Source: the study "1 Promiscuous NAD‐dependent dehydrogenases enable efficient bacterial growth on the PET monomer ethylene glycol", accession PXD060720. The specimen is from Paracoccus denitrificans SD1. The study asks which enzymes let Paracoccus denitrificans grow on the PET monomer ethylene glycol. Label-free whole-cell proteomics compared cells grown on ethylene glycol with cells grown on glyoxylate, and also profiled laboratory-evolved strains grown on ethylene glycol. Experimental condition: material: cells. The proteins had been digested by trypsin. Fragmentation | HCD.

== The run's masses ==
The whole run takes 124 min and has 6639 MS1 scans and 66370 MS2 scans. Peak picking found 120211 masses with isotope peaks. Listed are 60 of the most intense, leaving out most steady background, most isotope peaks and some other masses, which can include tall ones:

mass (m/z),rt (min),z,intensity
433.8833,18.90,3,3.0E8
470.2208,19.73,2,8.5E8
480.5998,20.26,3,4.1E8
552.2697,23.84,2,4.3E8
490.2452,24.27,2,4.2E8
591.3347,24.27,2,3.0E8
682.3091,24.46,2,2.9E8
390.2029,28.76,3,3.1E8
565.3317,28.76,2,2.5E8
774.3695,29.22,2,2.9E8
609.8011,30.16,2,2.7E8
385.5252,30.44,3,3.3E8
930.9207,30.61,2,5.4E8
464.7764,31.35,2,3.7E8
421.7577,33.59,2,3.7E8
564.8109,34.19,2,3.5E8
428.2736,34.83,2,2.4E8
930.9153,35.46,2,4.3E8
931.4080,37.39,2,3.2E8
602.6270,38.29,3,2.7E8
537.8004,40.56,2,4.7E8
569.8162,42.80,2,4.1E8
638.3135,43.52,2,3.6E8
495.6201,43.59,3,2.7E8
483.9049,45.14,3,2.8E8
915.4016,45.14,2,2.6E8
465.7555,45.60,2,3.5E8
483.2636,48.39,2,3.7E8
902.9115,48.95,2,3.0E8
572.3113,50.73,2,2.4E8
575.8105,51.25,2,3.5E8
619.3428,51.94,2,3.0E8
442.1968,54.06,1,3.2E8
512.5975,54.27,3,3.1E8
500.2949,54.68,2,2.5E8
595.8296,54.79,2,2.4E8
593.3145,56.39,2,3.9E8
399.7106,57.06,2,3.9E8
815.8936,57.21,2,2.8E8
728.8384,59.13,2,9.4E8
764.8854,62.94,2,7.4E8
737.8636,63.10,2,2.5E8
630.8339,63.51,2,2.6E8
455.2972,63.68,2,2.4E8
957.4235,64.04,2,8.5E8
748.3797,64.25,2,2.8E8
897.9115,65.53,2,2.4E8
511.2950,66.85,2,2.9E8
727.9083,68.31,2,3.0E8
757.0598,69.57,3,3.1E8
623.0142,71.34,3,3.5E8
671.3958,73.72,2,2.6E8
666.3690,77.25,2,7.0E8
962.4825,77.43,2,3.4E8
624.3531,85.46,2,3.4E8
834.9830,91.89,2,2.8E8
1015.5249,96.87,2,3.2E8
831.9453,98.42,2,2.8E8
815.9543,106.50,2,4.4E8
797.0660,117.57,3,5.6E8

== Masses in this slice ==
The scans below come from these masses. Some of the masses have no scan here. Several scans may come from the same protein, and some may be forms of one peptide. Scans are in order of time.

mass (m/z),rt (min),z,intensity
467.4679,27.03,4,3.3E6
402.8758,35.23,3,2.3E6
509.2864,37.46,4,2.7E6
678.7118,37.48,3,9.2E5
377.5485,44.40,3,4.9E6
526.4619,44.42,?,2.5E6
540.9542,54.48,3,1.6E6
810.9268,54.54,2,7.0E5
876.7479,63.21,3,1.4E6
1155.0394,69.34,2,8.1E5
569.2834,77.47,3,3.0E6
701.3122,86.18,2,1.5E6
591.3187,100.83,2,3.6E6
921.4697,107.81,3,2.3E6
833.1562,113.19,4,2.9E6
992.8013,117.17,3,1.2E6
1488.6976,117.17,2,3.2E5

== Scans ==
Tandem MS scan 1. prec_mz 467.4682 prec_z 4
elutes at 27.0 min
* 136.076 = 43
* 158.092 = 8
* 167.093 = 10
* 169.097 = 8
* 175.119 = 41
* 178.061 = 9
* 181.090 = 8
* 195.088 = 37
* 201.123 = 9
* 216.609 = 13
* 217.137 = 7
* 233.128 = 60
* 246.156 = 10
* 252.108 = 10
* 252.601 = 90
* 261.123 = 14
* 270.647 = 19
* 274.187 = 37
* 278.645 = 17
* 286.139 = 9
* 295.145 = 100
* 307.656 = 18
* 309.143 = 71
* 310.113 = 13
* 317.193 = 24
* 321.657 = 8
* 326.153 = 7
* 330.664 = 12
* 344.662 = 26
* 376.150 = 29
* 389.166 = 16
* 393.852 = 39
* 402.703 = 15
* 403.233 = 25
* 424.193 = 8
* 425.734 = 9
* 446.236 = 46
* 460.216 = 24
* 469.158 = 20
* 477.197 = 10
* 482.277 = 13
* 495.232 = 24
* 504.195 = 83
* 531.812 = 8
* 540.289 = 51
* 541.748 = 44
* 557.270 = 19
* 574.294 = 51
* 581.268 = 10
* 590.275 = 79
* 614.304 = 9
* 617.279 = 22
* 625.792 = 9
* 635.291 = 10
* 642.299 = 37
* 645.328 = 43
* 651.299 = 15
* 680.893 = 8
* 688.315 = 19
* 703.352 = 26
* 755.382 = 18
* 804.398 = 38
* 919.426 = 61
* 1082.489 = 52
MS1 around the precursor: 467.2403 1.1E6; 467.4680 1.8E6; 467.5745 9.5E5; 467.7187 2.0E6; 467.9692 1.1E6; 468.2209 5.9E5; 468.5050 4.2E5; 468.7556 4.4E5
Proposed peptides:
  GHGHDLAPYDTYHEVR (prob. 99%)
Source protein: Periplasmic nitrate reductase (napA, A1BB88)
Peak labels:
136.076  imm. Y
158.092  y1-NH3
167.093  a2
169.097  int AP
175.119  y1
195.088  b2
233.128  int PY-CO
252.108  b3
252.601  b5(2+)
261.123  int PY
270.647  y4(2+)
274.187  y2
309.143  b6(2+)
310.113  int GHD
344.662  b7(2+)
376.150  int PYD
389.166  b4
393.852  y9(3+)
402.703  y6(2+)
403.233  y3
460.216  y7(2+)
477.197  int PYDT
504.195  b5
540.289  y4
541.748  y8(2+)
581.268  y9-H2O(2+)
590.275  y9(2+)
617.279  b6
625.792  y10(2+)
688.315  b7
703.352  y5
804.398  y6
919.426  y7
1082.489  y8
Apparently also in the isolation window: ATHNAFLAQEAAR (3+), giving y2 246.156, y3 317.193, b4 424.193, y4 446.236, b5 495.232, y5 574.294, b6 642.299, y6 645.328, b7 755.382

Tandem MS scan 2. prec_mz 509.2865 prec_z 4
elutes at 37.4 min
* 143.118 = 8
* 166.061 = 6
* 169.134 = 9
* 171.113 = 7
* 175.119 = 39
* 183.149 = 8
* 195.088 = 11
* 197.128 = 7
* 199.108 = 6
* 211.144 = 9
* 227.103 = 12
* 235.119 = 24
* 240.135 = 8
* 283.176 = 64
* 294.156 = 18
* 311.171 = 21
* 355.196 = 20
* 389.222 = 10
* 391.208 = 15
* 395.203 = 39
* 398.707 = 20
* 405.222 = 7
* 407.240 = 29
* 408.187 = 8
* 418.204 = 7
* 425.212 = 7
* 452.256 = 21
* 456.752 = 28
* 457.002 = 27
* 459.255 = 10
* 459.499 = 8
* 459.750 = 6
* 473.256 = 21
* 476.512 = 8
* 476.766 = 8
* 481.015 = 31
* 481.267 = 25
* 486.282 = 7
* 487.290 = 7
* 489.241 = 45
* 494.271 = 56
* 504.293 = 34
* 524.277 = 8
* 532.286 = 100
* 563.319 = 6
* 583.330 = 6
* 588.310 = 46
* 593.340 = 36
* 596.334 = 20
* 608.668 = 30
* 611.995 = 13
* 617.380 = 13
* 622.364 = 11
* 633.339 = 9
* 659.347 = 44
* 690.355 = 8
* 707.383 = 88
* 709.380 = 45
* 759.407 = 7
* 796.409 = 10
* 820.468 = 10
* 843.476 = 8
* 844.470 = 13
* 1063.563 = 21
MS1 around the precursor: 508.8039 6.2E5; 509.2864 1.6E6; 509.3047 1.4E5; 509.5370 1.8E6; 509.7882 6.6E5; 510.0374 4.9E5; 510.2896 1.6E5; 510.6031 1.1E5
Proposed peptides:
  IPHGVIPEKPGLHAVAQDR (prob. 99%)
Source protein: Periplasmic nitrate reductase (napA, A1BB88)
Peak labels:
143.118  int GL-CO
171.113  int GL
175.119  y1
183.149  a2
195.088  int HG
199.108  int PE-CO
211.144  b2
227.103  int PE
235.119  int PH
283.176  int KPG
294.156  int HGV
355.196  y10(3+)
391.208  int PHGV
398.707  y7(2+)
405.222  b4
407.240  int HGVI
418.204  y3
456.752  y17(4+)
457.002  y17(4+) M+1
473.256  y13(3+)
481.015  y18(4+)
481.267  y18(4+) M+1
489.241  y4
504.293  b5
532.286  y10(2+)
563.319  b11(2+)
588.310  y5
596.334  y11(2+)
608.668  y17(3+)
617.380  b6
659.347  y6
709.380  y13(2+)
796.409  y7
843.476  b8
1063.563  y10

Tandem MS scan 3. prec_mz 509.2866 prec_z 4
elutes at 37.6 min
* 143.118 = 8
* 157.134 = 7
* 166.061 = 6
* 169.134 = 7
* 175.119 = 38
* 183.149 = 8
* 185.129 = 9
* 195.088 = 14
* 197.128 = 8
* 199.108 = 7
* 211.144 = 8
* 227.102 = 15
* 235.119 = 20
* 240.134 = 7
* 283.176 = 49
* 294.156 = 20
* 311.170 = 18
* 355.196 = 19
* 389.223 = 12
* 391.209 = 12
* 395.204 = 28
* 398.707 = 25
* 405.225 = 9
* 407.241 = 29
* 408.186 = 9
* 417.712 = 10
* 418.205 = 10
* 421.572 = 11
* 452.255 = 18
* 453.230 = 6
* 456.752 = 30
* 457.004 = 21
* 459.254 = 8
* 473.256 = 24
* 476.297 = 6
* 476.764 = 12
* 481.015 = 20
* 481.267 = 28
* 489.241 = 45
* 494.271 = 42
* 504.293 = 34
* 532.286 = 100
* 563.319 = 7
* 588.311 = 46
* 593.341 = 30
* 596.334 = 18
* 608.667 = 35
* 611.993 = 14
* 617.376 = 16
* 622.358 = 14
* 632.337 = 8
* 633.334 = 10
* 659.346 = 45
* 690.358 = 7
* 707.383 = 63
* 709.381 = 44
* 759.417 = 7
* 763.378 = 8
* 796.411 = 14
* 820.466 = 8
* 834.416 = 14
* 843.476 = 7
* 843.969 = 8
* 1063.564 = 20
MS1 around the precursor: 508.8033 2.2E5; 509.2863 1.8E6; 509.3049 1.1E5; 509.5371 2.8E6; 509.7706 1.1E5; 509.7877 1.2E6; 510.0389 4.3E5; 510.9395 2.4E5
Same precursor as scan 2 and at about the same time. The peaks in common include that scan's y10(2+), y10(3+), y11(2+), y13(2+), y13(3+), y17(3+), y17(4+) and y18(4+).
Proposed peptides:
  IPHGVIPEKPGLHAVAQDR (prob. 99%)
Source protein: Periplasmic nitrate reductase (napA, A1BB88)
Peak labels:
175.119  y1
183.149  a2
195.088  int HG
199.108  int PE-CO
211.144  b2
227.102  int PE
235.119  int PH
283.176  int KPG
294.156  int HGV
355.196  y10(3+)
391.209  int PHGV
398.707  y7(2+)
405.225  b4
407.241  int HGVI
418.205  y3
456.752  y17(4+)
457.004  y17(4+) M+1
473.256  y13(3+)
476.297  a5
481.015  y18(4+)
481.267  y18(4+) M+1
489.241  y4
504.293  b5
532.286  y10(2+)
563.319  b11(2+)
588.311  y5
596.334  y11(2+)
608.667  y17(3+)
617.376  b6
622.358  int PEKPGL
659.346  y6
709.381  y13(2+)
796.411  y7
843.476  b8
843.969  y16(2+)
1063.564  y10

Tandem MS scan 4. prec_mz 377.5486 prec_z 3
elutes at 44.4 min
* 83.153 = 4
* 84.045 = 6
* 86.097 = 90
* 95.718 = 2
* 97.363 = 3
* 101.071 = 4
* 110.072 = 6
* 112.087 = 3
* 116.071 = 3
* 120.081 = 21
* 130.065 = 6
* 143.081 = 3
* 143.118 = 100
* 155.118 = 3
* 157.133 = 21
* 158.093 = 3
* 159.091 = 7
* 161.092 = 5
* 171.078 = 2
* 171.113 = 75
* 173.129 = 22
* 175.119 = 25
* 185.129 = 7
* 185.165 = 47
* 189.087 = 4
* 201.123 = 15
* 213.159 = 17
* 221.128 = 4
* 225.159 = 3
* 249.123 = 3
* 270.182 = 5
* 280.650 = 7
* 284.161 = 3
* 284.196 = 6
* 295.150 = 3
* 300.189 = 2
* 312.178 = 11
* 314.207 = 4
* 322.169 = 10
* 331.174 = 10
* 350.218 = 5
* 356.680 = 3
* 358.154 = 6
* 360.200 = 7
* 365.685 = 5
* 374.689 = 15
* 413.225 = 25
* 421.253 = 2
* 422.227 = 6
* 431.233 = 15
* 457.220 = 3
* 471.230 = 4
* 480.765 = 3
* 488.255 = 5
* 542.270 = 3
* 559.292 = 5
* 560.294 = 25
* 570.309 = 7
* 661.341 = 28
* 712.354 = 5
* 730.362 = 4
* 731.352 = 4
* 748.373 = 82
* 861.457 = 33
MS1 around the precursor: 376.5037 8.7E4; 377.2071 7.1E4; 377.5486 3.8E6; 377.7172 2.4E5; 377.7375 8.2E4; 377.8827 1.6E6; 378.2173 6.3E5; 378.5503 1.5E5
Proposed peptides:
  VAVLSTFTHR (prob. 99%)
Source protein: Periplasmic nitrate reductase (napA, A1BB88)
Peak labels:
86.097  imm. L/I
110.072  imm. H
112.087  imm. R-NH3
120.081  imm. F
143.118  a2
158.093  y1-NH3
161.092  int ST-CO
171.078  int ST-H2O
171.113  b2
173.129  int LS-CO
175.119  y1
185.165  int VL-CO
189.087  int ST
201.123  int LS
213.159  int VL
221.128  int TF-CO
249.123  int TF
270.182  b3
280.650  y4(2+)
284.196  int AVL
295.150  y2-NH3
300.189  int VLS
312.178  y2
322.169  y5-H2O(2+)
331.174  y5(2+)
365.685  y6-H2O(2+)
374.689  y6(2+)
413.225  y3
422.227  y7-H2O(2+)
431.233  y7(2+)
480.765  y8(2+)
560.294  y4
661.341  y5
730.362  y6-H2O
731.352  y6-NH3
748.373  y6
861.457  y7

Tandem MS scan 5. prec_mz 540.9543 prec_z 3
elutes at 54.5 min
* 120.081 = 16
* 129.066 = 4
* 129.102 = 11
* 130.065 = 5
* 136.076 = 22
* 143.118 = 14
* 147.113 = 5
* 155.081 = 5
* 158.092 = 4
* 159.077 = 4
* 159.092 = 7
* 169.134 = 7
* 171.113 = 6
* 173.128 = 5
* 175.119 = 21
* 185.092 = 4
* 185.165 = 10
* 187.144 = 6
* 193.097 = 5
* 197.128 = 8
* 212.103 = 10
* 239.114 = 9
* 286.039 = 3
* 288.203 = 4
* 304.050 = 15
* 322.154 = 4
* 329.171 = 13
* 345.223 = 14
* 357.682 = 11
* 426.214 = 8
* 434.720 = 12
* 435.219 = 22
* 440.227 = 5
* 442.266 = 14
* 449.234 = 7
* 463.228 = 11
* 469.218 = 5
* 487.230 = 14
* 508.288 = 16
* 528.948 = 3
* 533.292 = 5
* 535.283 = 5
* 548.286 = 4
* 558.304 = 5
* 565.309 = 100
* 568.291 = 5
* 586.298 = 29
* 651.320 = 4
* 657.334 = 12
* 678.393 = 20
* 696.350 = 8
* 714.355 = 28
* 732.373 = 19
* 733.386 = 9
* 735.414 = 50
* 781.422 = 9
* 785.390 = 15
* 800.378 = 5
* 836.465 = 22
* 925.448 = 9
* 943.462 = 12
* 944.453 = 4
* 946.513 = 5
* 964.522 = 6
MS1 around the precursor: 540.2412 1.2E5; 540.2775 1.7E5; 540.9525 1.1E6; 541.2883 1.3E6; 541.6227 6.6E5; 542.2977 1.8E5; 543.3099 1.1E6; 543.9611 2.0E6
Proposed peptides:
  HTTFVAGATGIGYGLR (prob. 99%)
Source protein: Periplasmic nitrate reductase (napA, A1BB88)
Peak labels:
120.081  imm. F
129.066  int AG
136.076  imm. Y
143.118  int VA-CO
158.092  y1-NH3
159.077  int TG
171.113  int VA
175.119  y1
239.114  b2
288.203  y2
322.154  b3-H2O
329.171  b6(2+)
345.223  y3
357.682  b7(2+)
434.720  b9-H2O(2+)
463.228  b10-H2O(2+)
469.218  b4-H2O
487.230  b4
508.288  y4
535.283  precursor-NH3(3+)
548.286  y5-NH3
558.304  a5
565.309  y5
568.291  b5-H2O
586.298  b5
657.334  b6
678.393  y6
696.350  b7-H2O
714.355  b7
735.414  y7
785.390  b8
836.465  y8
925.448  b10-H2O
943.462  b10
946.513  y10-H2O
964.522  y10

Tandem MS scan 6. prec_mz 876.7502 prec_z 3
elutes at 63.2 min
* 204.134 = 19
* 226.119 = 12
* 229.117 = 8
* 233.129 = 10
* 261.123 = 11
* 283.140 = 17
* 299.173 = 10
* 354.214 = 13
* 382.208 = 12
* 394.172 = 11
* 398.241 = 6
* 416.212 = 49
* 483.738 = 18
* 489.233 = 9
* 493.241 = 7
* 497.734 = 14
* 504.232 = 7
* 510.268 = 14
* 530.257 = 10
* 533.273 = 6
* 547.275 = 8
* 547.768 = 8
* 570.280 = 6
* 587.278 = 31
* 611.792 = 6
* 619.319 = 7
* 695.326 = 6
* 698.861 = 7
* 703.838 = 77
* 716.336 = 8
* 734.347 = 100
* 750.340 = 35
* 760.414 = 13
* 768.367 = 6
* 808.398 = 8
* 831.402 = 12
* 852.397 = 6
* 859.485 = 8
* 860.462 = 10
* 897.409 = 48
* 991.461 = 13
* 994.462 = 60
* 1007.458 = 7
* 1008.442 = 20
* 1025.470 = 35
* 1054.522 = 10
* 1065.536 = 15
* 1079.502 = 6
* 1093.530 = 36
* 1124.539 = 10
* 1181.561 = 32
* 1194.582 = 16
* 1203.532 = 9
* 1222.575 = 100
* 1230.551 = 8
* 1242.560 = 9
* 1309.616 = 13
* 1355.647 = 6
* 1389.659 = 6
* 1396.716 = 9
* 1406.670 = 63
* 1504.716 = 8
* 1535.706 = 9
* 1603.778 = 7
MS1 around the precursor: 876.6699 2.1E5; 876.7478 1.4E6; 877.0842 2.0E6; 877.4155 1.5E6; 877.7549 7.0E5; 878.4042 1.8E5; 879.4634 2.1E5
Proposed peptides:
  YREGLDPYVEPGAGVQFYGNPDGK (prob. 99%)
Source protein: Periplasmic nitrate reductase (napA, A1BB88)
Peak labels:
204.134  y2
226.119  int PGA
229.117  int LD
233.129  int PY-CO
261.123  int PY
283.140  int PGAG
382.208  int PGAGV
416.212  y4
489.233  int LDPY
497.734  b8(2+)
504.232  y9-H2O(2+)
510.268  int PGAGVQ
530.257  y5
547.275  b9(2+)
587.278  y6
611.792  b10(2+)
619.319  b5
695.326  y14-NH3(2+)
703.838  y14(2+)
716.336  b6-H2O
734.347  b6
750.340  y7
768.367  y15(2+)
831.402  b7
897.409  y8
994.462  b8
1007.458  y9-H2O
1008.442  y9-NH3
1025.470  y9
1065.536  a9
1093.530  b9
1124.539  y10
1181.561  y11
1194.582  a10
1222.575  b10
1309.616  y13
1406.670  y14
1504.716  b14
1535.706  y15
1603.778  b15

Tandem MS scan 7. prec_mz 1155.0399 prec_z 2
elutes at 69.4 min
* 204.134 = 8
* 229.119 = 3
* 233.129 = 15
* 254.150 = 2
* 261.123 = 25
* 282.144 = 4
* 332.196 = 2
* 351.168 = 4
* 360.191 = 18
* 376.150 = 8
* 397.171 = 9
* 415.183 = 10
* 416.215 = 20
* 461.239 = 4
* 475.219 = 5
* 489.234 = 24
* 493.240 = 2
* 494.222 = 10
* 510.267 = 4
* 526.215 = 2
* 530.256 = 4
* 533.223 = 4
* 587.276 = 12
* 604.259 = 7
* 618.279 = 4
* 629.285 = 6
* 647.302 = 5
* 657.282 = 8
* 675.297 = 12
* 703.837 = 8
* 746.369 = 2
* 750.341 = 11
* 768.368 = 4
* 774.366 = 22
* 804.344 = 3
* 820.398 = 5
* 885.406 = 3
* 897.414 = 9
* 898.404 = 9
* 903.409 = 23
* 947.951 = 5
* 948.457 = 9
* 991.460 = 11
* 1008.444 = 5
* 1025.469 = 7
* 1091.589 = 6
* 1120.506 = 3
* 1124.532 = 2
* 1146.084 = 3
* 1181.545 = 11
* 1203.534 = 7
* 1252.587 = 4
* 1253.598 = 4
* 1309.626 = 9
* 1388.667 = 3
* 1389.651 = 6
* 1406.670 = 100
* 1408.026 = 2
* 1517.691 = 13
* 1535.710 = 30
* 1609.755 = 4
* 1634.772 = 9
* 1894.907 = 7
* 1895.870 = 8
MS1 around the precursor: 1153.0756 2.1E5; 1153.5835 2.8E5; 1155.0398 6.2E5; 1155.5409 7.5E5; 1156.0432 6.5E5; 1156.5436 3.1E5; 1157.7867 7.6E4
Compared with scan 6, the neutral mass is about 319.16 Da lighter. Recurring here: scan 6's y9, y10, y11, y13, y14, y14(2+), y15 and y15(2+). Moved by the same mass: scan 6's b6 to 415.183 (b4 here), b8 to 675.297 (b6 here), b9 to 774.366 (b7 here), b10 to 903.409 (b8 here).
Proposed peptides:
  EGLDPYVEPGAGVQFYGNPDGK (prob. 99%)
Source protein: Periplasmic nitrate reductase (napA, A1BB88)
Peak labels:
204.134  y2
229.119  int LD
233.129  int PY-CO
261.123  int PY
282.144  b3-H2O
360.191  int PYV
376.150  int DPY
397.171  b4-H2O
415.183  b4
416.215  y4
475.219  int DPYV
489.234  int LDPY
494.222  b5-H2O
510.267  int PGAGVQ
530.256  y5
587.276  y6
647.302  a6
657.282  b6-H2O
675.297  b6
703.837  y14(2+)
746.369  a7
750.341  y7
768.368  y15(2+)
774.366  b7
885.406  b8-H2O
897.414  y8
903.409  b8
947.951  y18(2+)
948.457  y18(2+) M+1
1008.444  y9-NH3
1025.469  y9
1124.532  y10
1181.545  y11
1252.587  y12
1253.598  y12 M+1
1309.626  y13
1388.667  y14-H2O
1389.651  y14-NH3
1406.670  y14
1517.691  y15-H2O
1535.710  y15
1634.772  y16
1894.907  y18

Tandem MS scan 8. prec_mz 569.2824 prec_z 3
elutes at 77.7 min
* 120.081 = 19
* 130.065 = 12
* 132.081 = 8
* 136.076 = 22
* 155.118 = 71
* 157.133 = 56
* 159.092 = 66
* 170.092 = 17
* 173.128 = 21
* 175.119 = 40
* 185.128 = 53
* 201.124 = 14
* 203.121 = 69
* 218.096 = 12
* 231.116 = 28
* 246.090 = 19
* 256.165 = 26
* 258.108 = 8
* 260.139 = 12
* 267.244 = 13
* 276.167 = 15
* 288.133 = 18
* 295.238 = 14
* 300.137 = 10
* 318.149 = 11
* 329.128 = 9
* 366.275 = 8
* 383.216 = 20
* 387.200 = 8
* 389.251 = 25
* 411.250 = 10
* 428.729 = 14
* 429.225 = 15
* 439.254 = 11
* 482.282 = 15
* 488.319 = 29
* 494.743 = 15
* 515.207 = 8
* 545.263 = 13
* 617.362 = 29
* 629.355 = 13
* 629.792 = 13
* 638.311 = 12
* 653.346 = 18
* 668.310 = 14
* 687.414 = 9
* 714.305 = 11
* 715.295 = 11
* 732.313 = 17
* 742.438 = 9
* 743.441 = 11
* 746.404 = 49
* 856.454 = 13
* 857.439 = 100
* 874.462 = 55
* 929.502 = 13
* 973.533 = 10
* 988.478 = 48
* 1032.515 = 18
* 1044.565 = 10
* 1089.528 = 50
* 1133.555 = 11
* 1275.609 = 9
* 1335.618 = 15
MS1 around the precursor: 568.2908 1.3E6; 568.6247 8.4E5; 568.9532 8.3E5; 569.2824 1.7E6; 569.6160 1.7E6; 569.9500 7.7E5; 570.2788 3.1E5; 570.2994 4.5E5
Proposed peptides:
  VMSLWTMGFNQHVR (prob. 99%)
Source protein: Periplasmic nitrate reductase (napA, A1BB88)
Peak labels:
120.081  imm. F
159.092  imm. W
175.119  y1
203.121  a2
231.116  b2
300.137  b3-H2O
318.149  b3
387.200  int SLW
411.250  y3
429.225  y7(2+)
494.743  y8(2+)
545.263  y9(2+)
629.792  y10-NH3(2+)
638.311  y10(2+)
653.346  y5
857.439  y7
988.478  y8
1089.528  y9
1275.609  y10
Apparently also in the isolation window: NMTWQAVQEEVLTR (3+), giving b2 246.090, y2 276.167, y3 389.251, y4 488.319, y5 617.362, b6 732.313, y6 746.404, y7 874.462, y8 973.533, y9 1044.565

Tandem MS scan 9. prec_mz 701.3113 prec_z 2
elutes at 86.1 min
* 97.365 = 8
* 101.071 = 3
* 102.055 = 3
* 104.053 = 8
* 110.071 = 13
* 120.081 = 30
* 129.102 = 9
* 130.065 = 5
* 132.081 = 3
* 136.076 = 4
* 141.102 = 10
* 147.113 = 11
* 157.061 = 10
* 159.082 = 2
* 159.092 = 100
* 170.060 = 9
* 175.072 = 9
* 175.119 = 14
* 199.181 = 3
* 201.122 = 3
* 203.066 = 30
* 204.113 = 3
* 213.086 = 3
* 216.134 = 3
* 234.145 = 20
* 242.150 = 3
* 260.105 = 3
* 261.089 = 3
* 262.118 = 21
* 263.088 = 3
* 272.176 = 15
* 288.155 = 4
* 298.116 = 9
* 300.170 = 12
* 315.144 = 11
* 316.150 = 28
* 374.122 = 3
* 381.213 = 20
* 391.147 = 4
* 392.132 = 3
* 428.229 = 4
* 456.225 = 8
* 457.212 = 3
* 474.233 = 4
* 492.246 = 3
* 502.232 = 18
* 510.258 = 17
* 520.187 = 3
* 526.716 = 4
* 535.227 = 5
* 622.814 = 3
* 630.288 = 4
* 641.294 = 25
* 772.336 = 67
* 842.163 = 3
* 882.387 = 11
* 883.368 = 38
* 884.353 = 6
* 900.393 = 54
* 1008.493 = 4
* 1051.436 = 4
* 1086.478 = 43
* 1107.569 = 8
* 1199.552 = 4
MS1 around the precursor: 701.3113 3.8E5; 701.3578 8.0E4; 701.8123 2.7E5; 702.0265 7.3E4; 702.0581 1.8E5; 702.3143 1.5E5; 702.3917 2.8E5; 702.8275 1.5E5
Proposed peptides:
  SDLWQMMEFSK (prob. 99%)
Source protein: Periplasmic nitrate reductase (napA, A1BB88)
Peak labels:
101.071  imm. Q
102.055  imm. E
104.053  imm. M
120.081  imm. F
129.102  y1-H2O
147.113  y1
159.092  imm. W
175.072  a2
203.066  b2
216.134  y2-H2O
234.145  y2
260.105  int QM
261.089  int ME
263.088  int MM
272.176  int LW-CO
288.155  a3
300.170  int LW
315.144  int WQ
316.150  b3
374.122  int MME-H2O
381.213  y3
391.147  int QMM
392.132  int MME
428.229  int LWQ
474.233  a4
492.246  y4-H2O
502.232  b4
510.258  y4
520.187  int QMME
535.227  y8-NH3(2+)
630.288  b5
641.294  y5
772.336  y6
882.387  y7-H2O
883.368  y7-NH3
900.393  y7
1086.478  y8
1199.552  y9

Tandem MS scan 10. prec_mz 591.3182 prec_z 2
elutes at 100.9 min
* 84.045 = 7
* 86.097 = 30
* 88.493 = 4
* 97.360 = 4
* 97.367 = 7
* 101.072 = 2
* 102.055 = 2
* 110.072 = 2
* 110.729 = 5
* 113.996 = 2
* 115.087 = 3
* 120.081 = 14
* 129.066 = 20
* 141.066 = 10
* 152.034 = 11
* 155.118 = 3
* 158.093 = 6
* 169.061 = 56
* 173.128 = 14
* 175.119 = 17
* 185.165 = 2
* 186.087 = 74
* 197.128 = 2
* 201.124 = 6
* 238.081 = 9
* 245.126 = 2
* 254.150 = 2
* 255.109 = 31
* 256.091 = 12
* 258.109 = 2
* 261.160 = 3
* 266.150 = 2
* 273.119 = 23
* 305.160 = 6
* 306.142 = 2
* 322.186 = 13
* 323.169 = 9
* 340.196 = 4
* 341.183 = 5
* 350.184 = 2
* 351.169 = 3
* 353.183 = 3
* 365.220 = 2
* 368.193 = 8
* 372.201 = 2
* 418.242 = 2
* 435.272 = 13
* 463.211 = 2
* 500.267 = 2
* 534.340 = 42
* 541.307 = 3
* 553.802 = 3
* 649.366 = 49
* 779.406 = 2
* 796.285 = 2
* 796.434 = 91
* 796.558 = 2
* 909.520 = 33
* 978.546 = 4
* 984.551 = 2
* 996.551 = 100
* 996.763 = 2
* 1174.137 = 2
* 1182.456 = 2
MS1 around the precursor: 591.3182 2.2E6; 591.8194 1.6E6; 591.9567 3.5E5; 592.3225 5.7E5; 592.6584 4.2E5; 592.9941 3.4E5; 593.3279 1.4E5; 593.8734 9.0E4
Proposed peptides:
  GQSLFDVLFR (prob. 99%)
Source protein: Periplasmic nitrate reductase (napA, A1BB88)
Peak labels:
84.045  imm. Q-NH3
86.097  imm. L/I
101.072  imm. Q
120.081  imm. F
158.093  a2
169.061  b2-NH3
173.128  int SL-CO
175.119  y1
186.087  b2
201.124  int SL
245.126  a3
255.109  b3-H2O
256.091  b3-NH3
261.160  int LF
273.119  b3
305.160  y2-NH3
322.186  y2
368.193  b4-H2O
418.242  y3-NH3
435.272  y3
534.340  y4
553.802  y9-H2O(2+)
649.366  y5
779.406  y6-NH3
796.434  y6
909.520  y7
978.546  y8-H2O
996.551  y8

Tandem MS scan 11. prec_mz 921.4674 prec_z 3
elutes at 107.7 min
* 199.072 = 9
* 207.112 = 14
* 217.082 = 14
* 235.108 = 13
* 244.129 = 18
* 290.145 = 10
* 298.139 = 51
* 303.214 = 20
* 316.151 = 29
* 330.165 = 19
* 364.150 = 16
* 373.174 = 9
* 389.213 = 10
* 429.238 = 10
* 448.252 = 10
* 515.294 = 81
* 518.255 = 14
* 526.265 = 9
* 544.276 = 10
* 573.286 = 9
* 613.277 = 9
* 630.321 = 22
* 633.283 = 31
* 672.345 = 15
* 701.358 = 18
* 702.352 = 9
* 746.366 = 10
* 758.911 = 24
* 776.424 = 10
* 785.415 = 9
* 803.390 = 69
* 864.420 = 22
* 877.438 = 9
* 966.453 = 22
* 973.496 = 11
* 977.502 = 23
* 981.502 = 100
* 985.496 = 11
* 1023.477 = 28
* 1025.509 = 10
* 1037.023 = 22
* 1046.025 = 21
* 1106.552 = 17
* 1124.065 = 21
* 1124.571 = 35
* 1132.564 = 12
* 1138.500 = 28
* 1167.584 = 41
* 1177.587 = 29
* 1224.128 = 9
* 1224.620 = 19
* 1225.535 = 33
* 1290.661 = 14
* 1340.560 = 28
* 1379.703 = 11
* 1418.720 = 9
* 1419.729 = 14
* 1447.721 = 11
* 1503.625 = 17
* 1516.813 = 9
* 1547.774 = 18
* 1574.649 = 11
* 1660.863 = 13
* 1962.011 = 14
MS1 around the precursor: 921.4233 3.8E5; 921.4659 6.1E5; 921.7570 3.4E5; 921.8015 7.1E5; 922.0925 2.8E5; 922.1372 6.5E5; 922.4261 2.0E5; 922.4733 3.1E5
Proposed peptides:
  VSELSGVEPGFLEQLAELYADPDRK (prob. 99%)
Source protein: Periplasmic nitrate reductase (napA, A1BB88)
Peak labels:
199.072  int SE-H2O
207.112  int YA-CO
217.082  int SE
235.108  int YA
244.129  int SGV
298.139  b3-H2O
303.214  y2
316.151  b3
330.165  int SEL
373.174  int SGVE
429.238  b4
515.294  y4
544.276  int PGFLE
573.286  b6
630.321  y5
701.358  y6
864.420  y7
977.502  y8
981.502  y17(2+)
1037.023  y18-H2O(2+)
1046.025  y18(2+)
1106.552  y9
1124.065  y20(2+)
1124.571  y20(2+) M+1
1167.584  y21(2+)
1177.587  y10
1224.128  y22(2+)
1224.620  y22(2+) M+1
1290.661  y11
1418.720  y12
1419.729  y12 M+1
1547.774  y13
1660.863  y14
1962.011  y17

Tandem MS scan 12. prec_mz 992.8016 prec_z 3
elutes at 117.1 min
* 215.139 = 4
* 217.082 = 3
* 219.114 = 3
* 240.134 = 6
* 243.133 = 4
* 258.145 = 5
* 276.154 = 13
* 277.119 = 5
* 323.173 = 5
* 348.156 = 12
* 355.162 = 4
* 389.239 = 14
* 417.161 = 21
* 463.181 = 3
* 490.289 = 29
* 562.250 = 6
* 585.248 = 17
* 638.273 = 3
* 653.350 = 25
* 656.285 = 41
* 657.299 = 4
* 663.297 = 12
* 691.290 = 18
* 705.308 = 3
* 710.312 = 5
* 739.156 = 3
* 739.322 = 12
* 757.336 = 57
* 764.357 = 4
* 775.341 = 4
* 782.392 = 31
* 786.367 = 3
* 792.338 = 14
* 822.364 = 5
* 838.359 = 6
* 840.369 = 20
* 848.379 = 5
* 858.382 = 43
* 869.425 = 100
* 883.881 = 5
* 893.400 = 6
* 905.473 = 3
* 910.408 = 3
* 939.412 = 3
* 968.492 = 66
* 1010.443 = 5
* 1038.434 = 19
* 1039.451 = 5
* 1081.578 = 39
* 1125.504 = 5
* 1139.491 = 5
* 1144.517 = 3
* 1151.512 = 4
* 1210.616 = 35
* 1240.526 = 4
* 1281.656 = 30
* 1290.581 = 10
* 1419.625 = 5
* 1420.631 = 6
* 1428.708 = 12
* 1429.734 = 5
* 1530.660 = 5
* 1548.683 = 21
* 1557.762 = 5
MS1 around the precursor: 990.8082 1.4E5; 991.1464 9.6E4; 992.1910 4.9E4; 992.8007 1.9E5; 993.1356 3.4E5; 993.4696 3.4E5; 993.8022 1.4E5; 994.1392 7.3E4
Proposed peptides:
  TAEDPAATTPSTFEEFAELVSEYTLEK (prob. 99%)
Source protein: Periplasmic nitrate reductase (napA, A1BB88)
Peak labels:
215.139  int TL
217.082  int SE
219.114  int FA
240.134  int PAA
243.133  int EL
258.145  y2-H2O
276.154  y2
277.119  int FE
348.156  int EFA
355.162  int DPAA
389.239  y3
417.161  b4
490.289  y4
562.250  int PSTFE
585.248  b6
638.273  b7-H2O
653.350  y5
656.285  b7
691.290  int PSTFEE
739.322  b8-H2O
757.336  b8
782.392  y6
840.369  b9-H2O
858.382  b9
869.425  y7
968.492  y8
1081.578  y9
1125.504  b12-H2O
1210.616  y10
1281.656  y11
1290.581  b13
1419.625  b14
1420.631  b14 M+1
1530.660  b15-H2O
1548.683  b15
1557.762  y13

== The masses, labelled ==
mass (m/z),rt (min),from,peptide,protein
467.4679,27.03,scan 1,GHGHDLAPYDTYHEVR,napA
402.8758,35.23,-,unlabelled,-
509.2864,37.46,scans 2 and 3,IPHGVIPEKPGLHAVAQDR,napA
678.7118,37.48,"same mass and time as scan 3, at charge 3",IPHGVIPEKPGLHAVAQDR,napA
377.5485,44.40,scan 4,VAVLSTFTHR,napA
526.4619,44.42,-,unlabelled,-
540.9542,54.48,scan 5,HTTFVAGATGIGYGLR,napA
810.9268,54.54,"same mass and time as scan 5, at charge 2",HTTFVAGATGIGYGLR,napA
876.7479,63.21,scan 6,YREGLDPYVEPGAGVQFYGNPDGK,napA
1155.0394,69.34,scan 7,EGLDPYVEPGAGVQFYGNPDGK,napA
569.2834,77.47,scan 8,VMSLWTMGFNQHVR,napA
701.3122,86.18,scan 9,SDLWQMMEFSK,napA
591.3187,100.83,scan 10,GQSLFDVLFR,napA
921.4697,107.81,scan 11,VSELSGVEPGFLEQLAELYADPDRK,napA
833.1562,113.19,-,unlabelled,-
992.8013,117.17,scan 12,TAEDPAATTPSTFEEFAELVSEYTLEK,napA
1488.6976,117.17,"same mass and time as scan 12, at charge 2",TAEDPAATTPSTFEEFAELVSEYTLEK,napA

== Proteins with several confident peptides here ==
- Scans 1, 2, 3, 4, 5, 6, 7, 8, 9, 10, 11 and 12: 11 peptides of Periplasmic nitrate reductase (napA, A1BB88). These scans cover residues 241-250, 291-306, 317-382, 451-469, 560-570, 591-600, 642-657 and 673-696 of its 831 residues.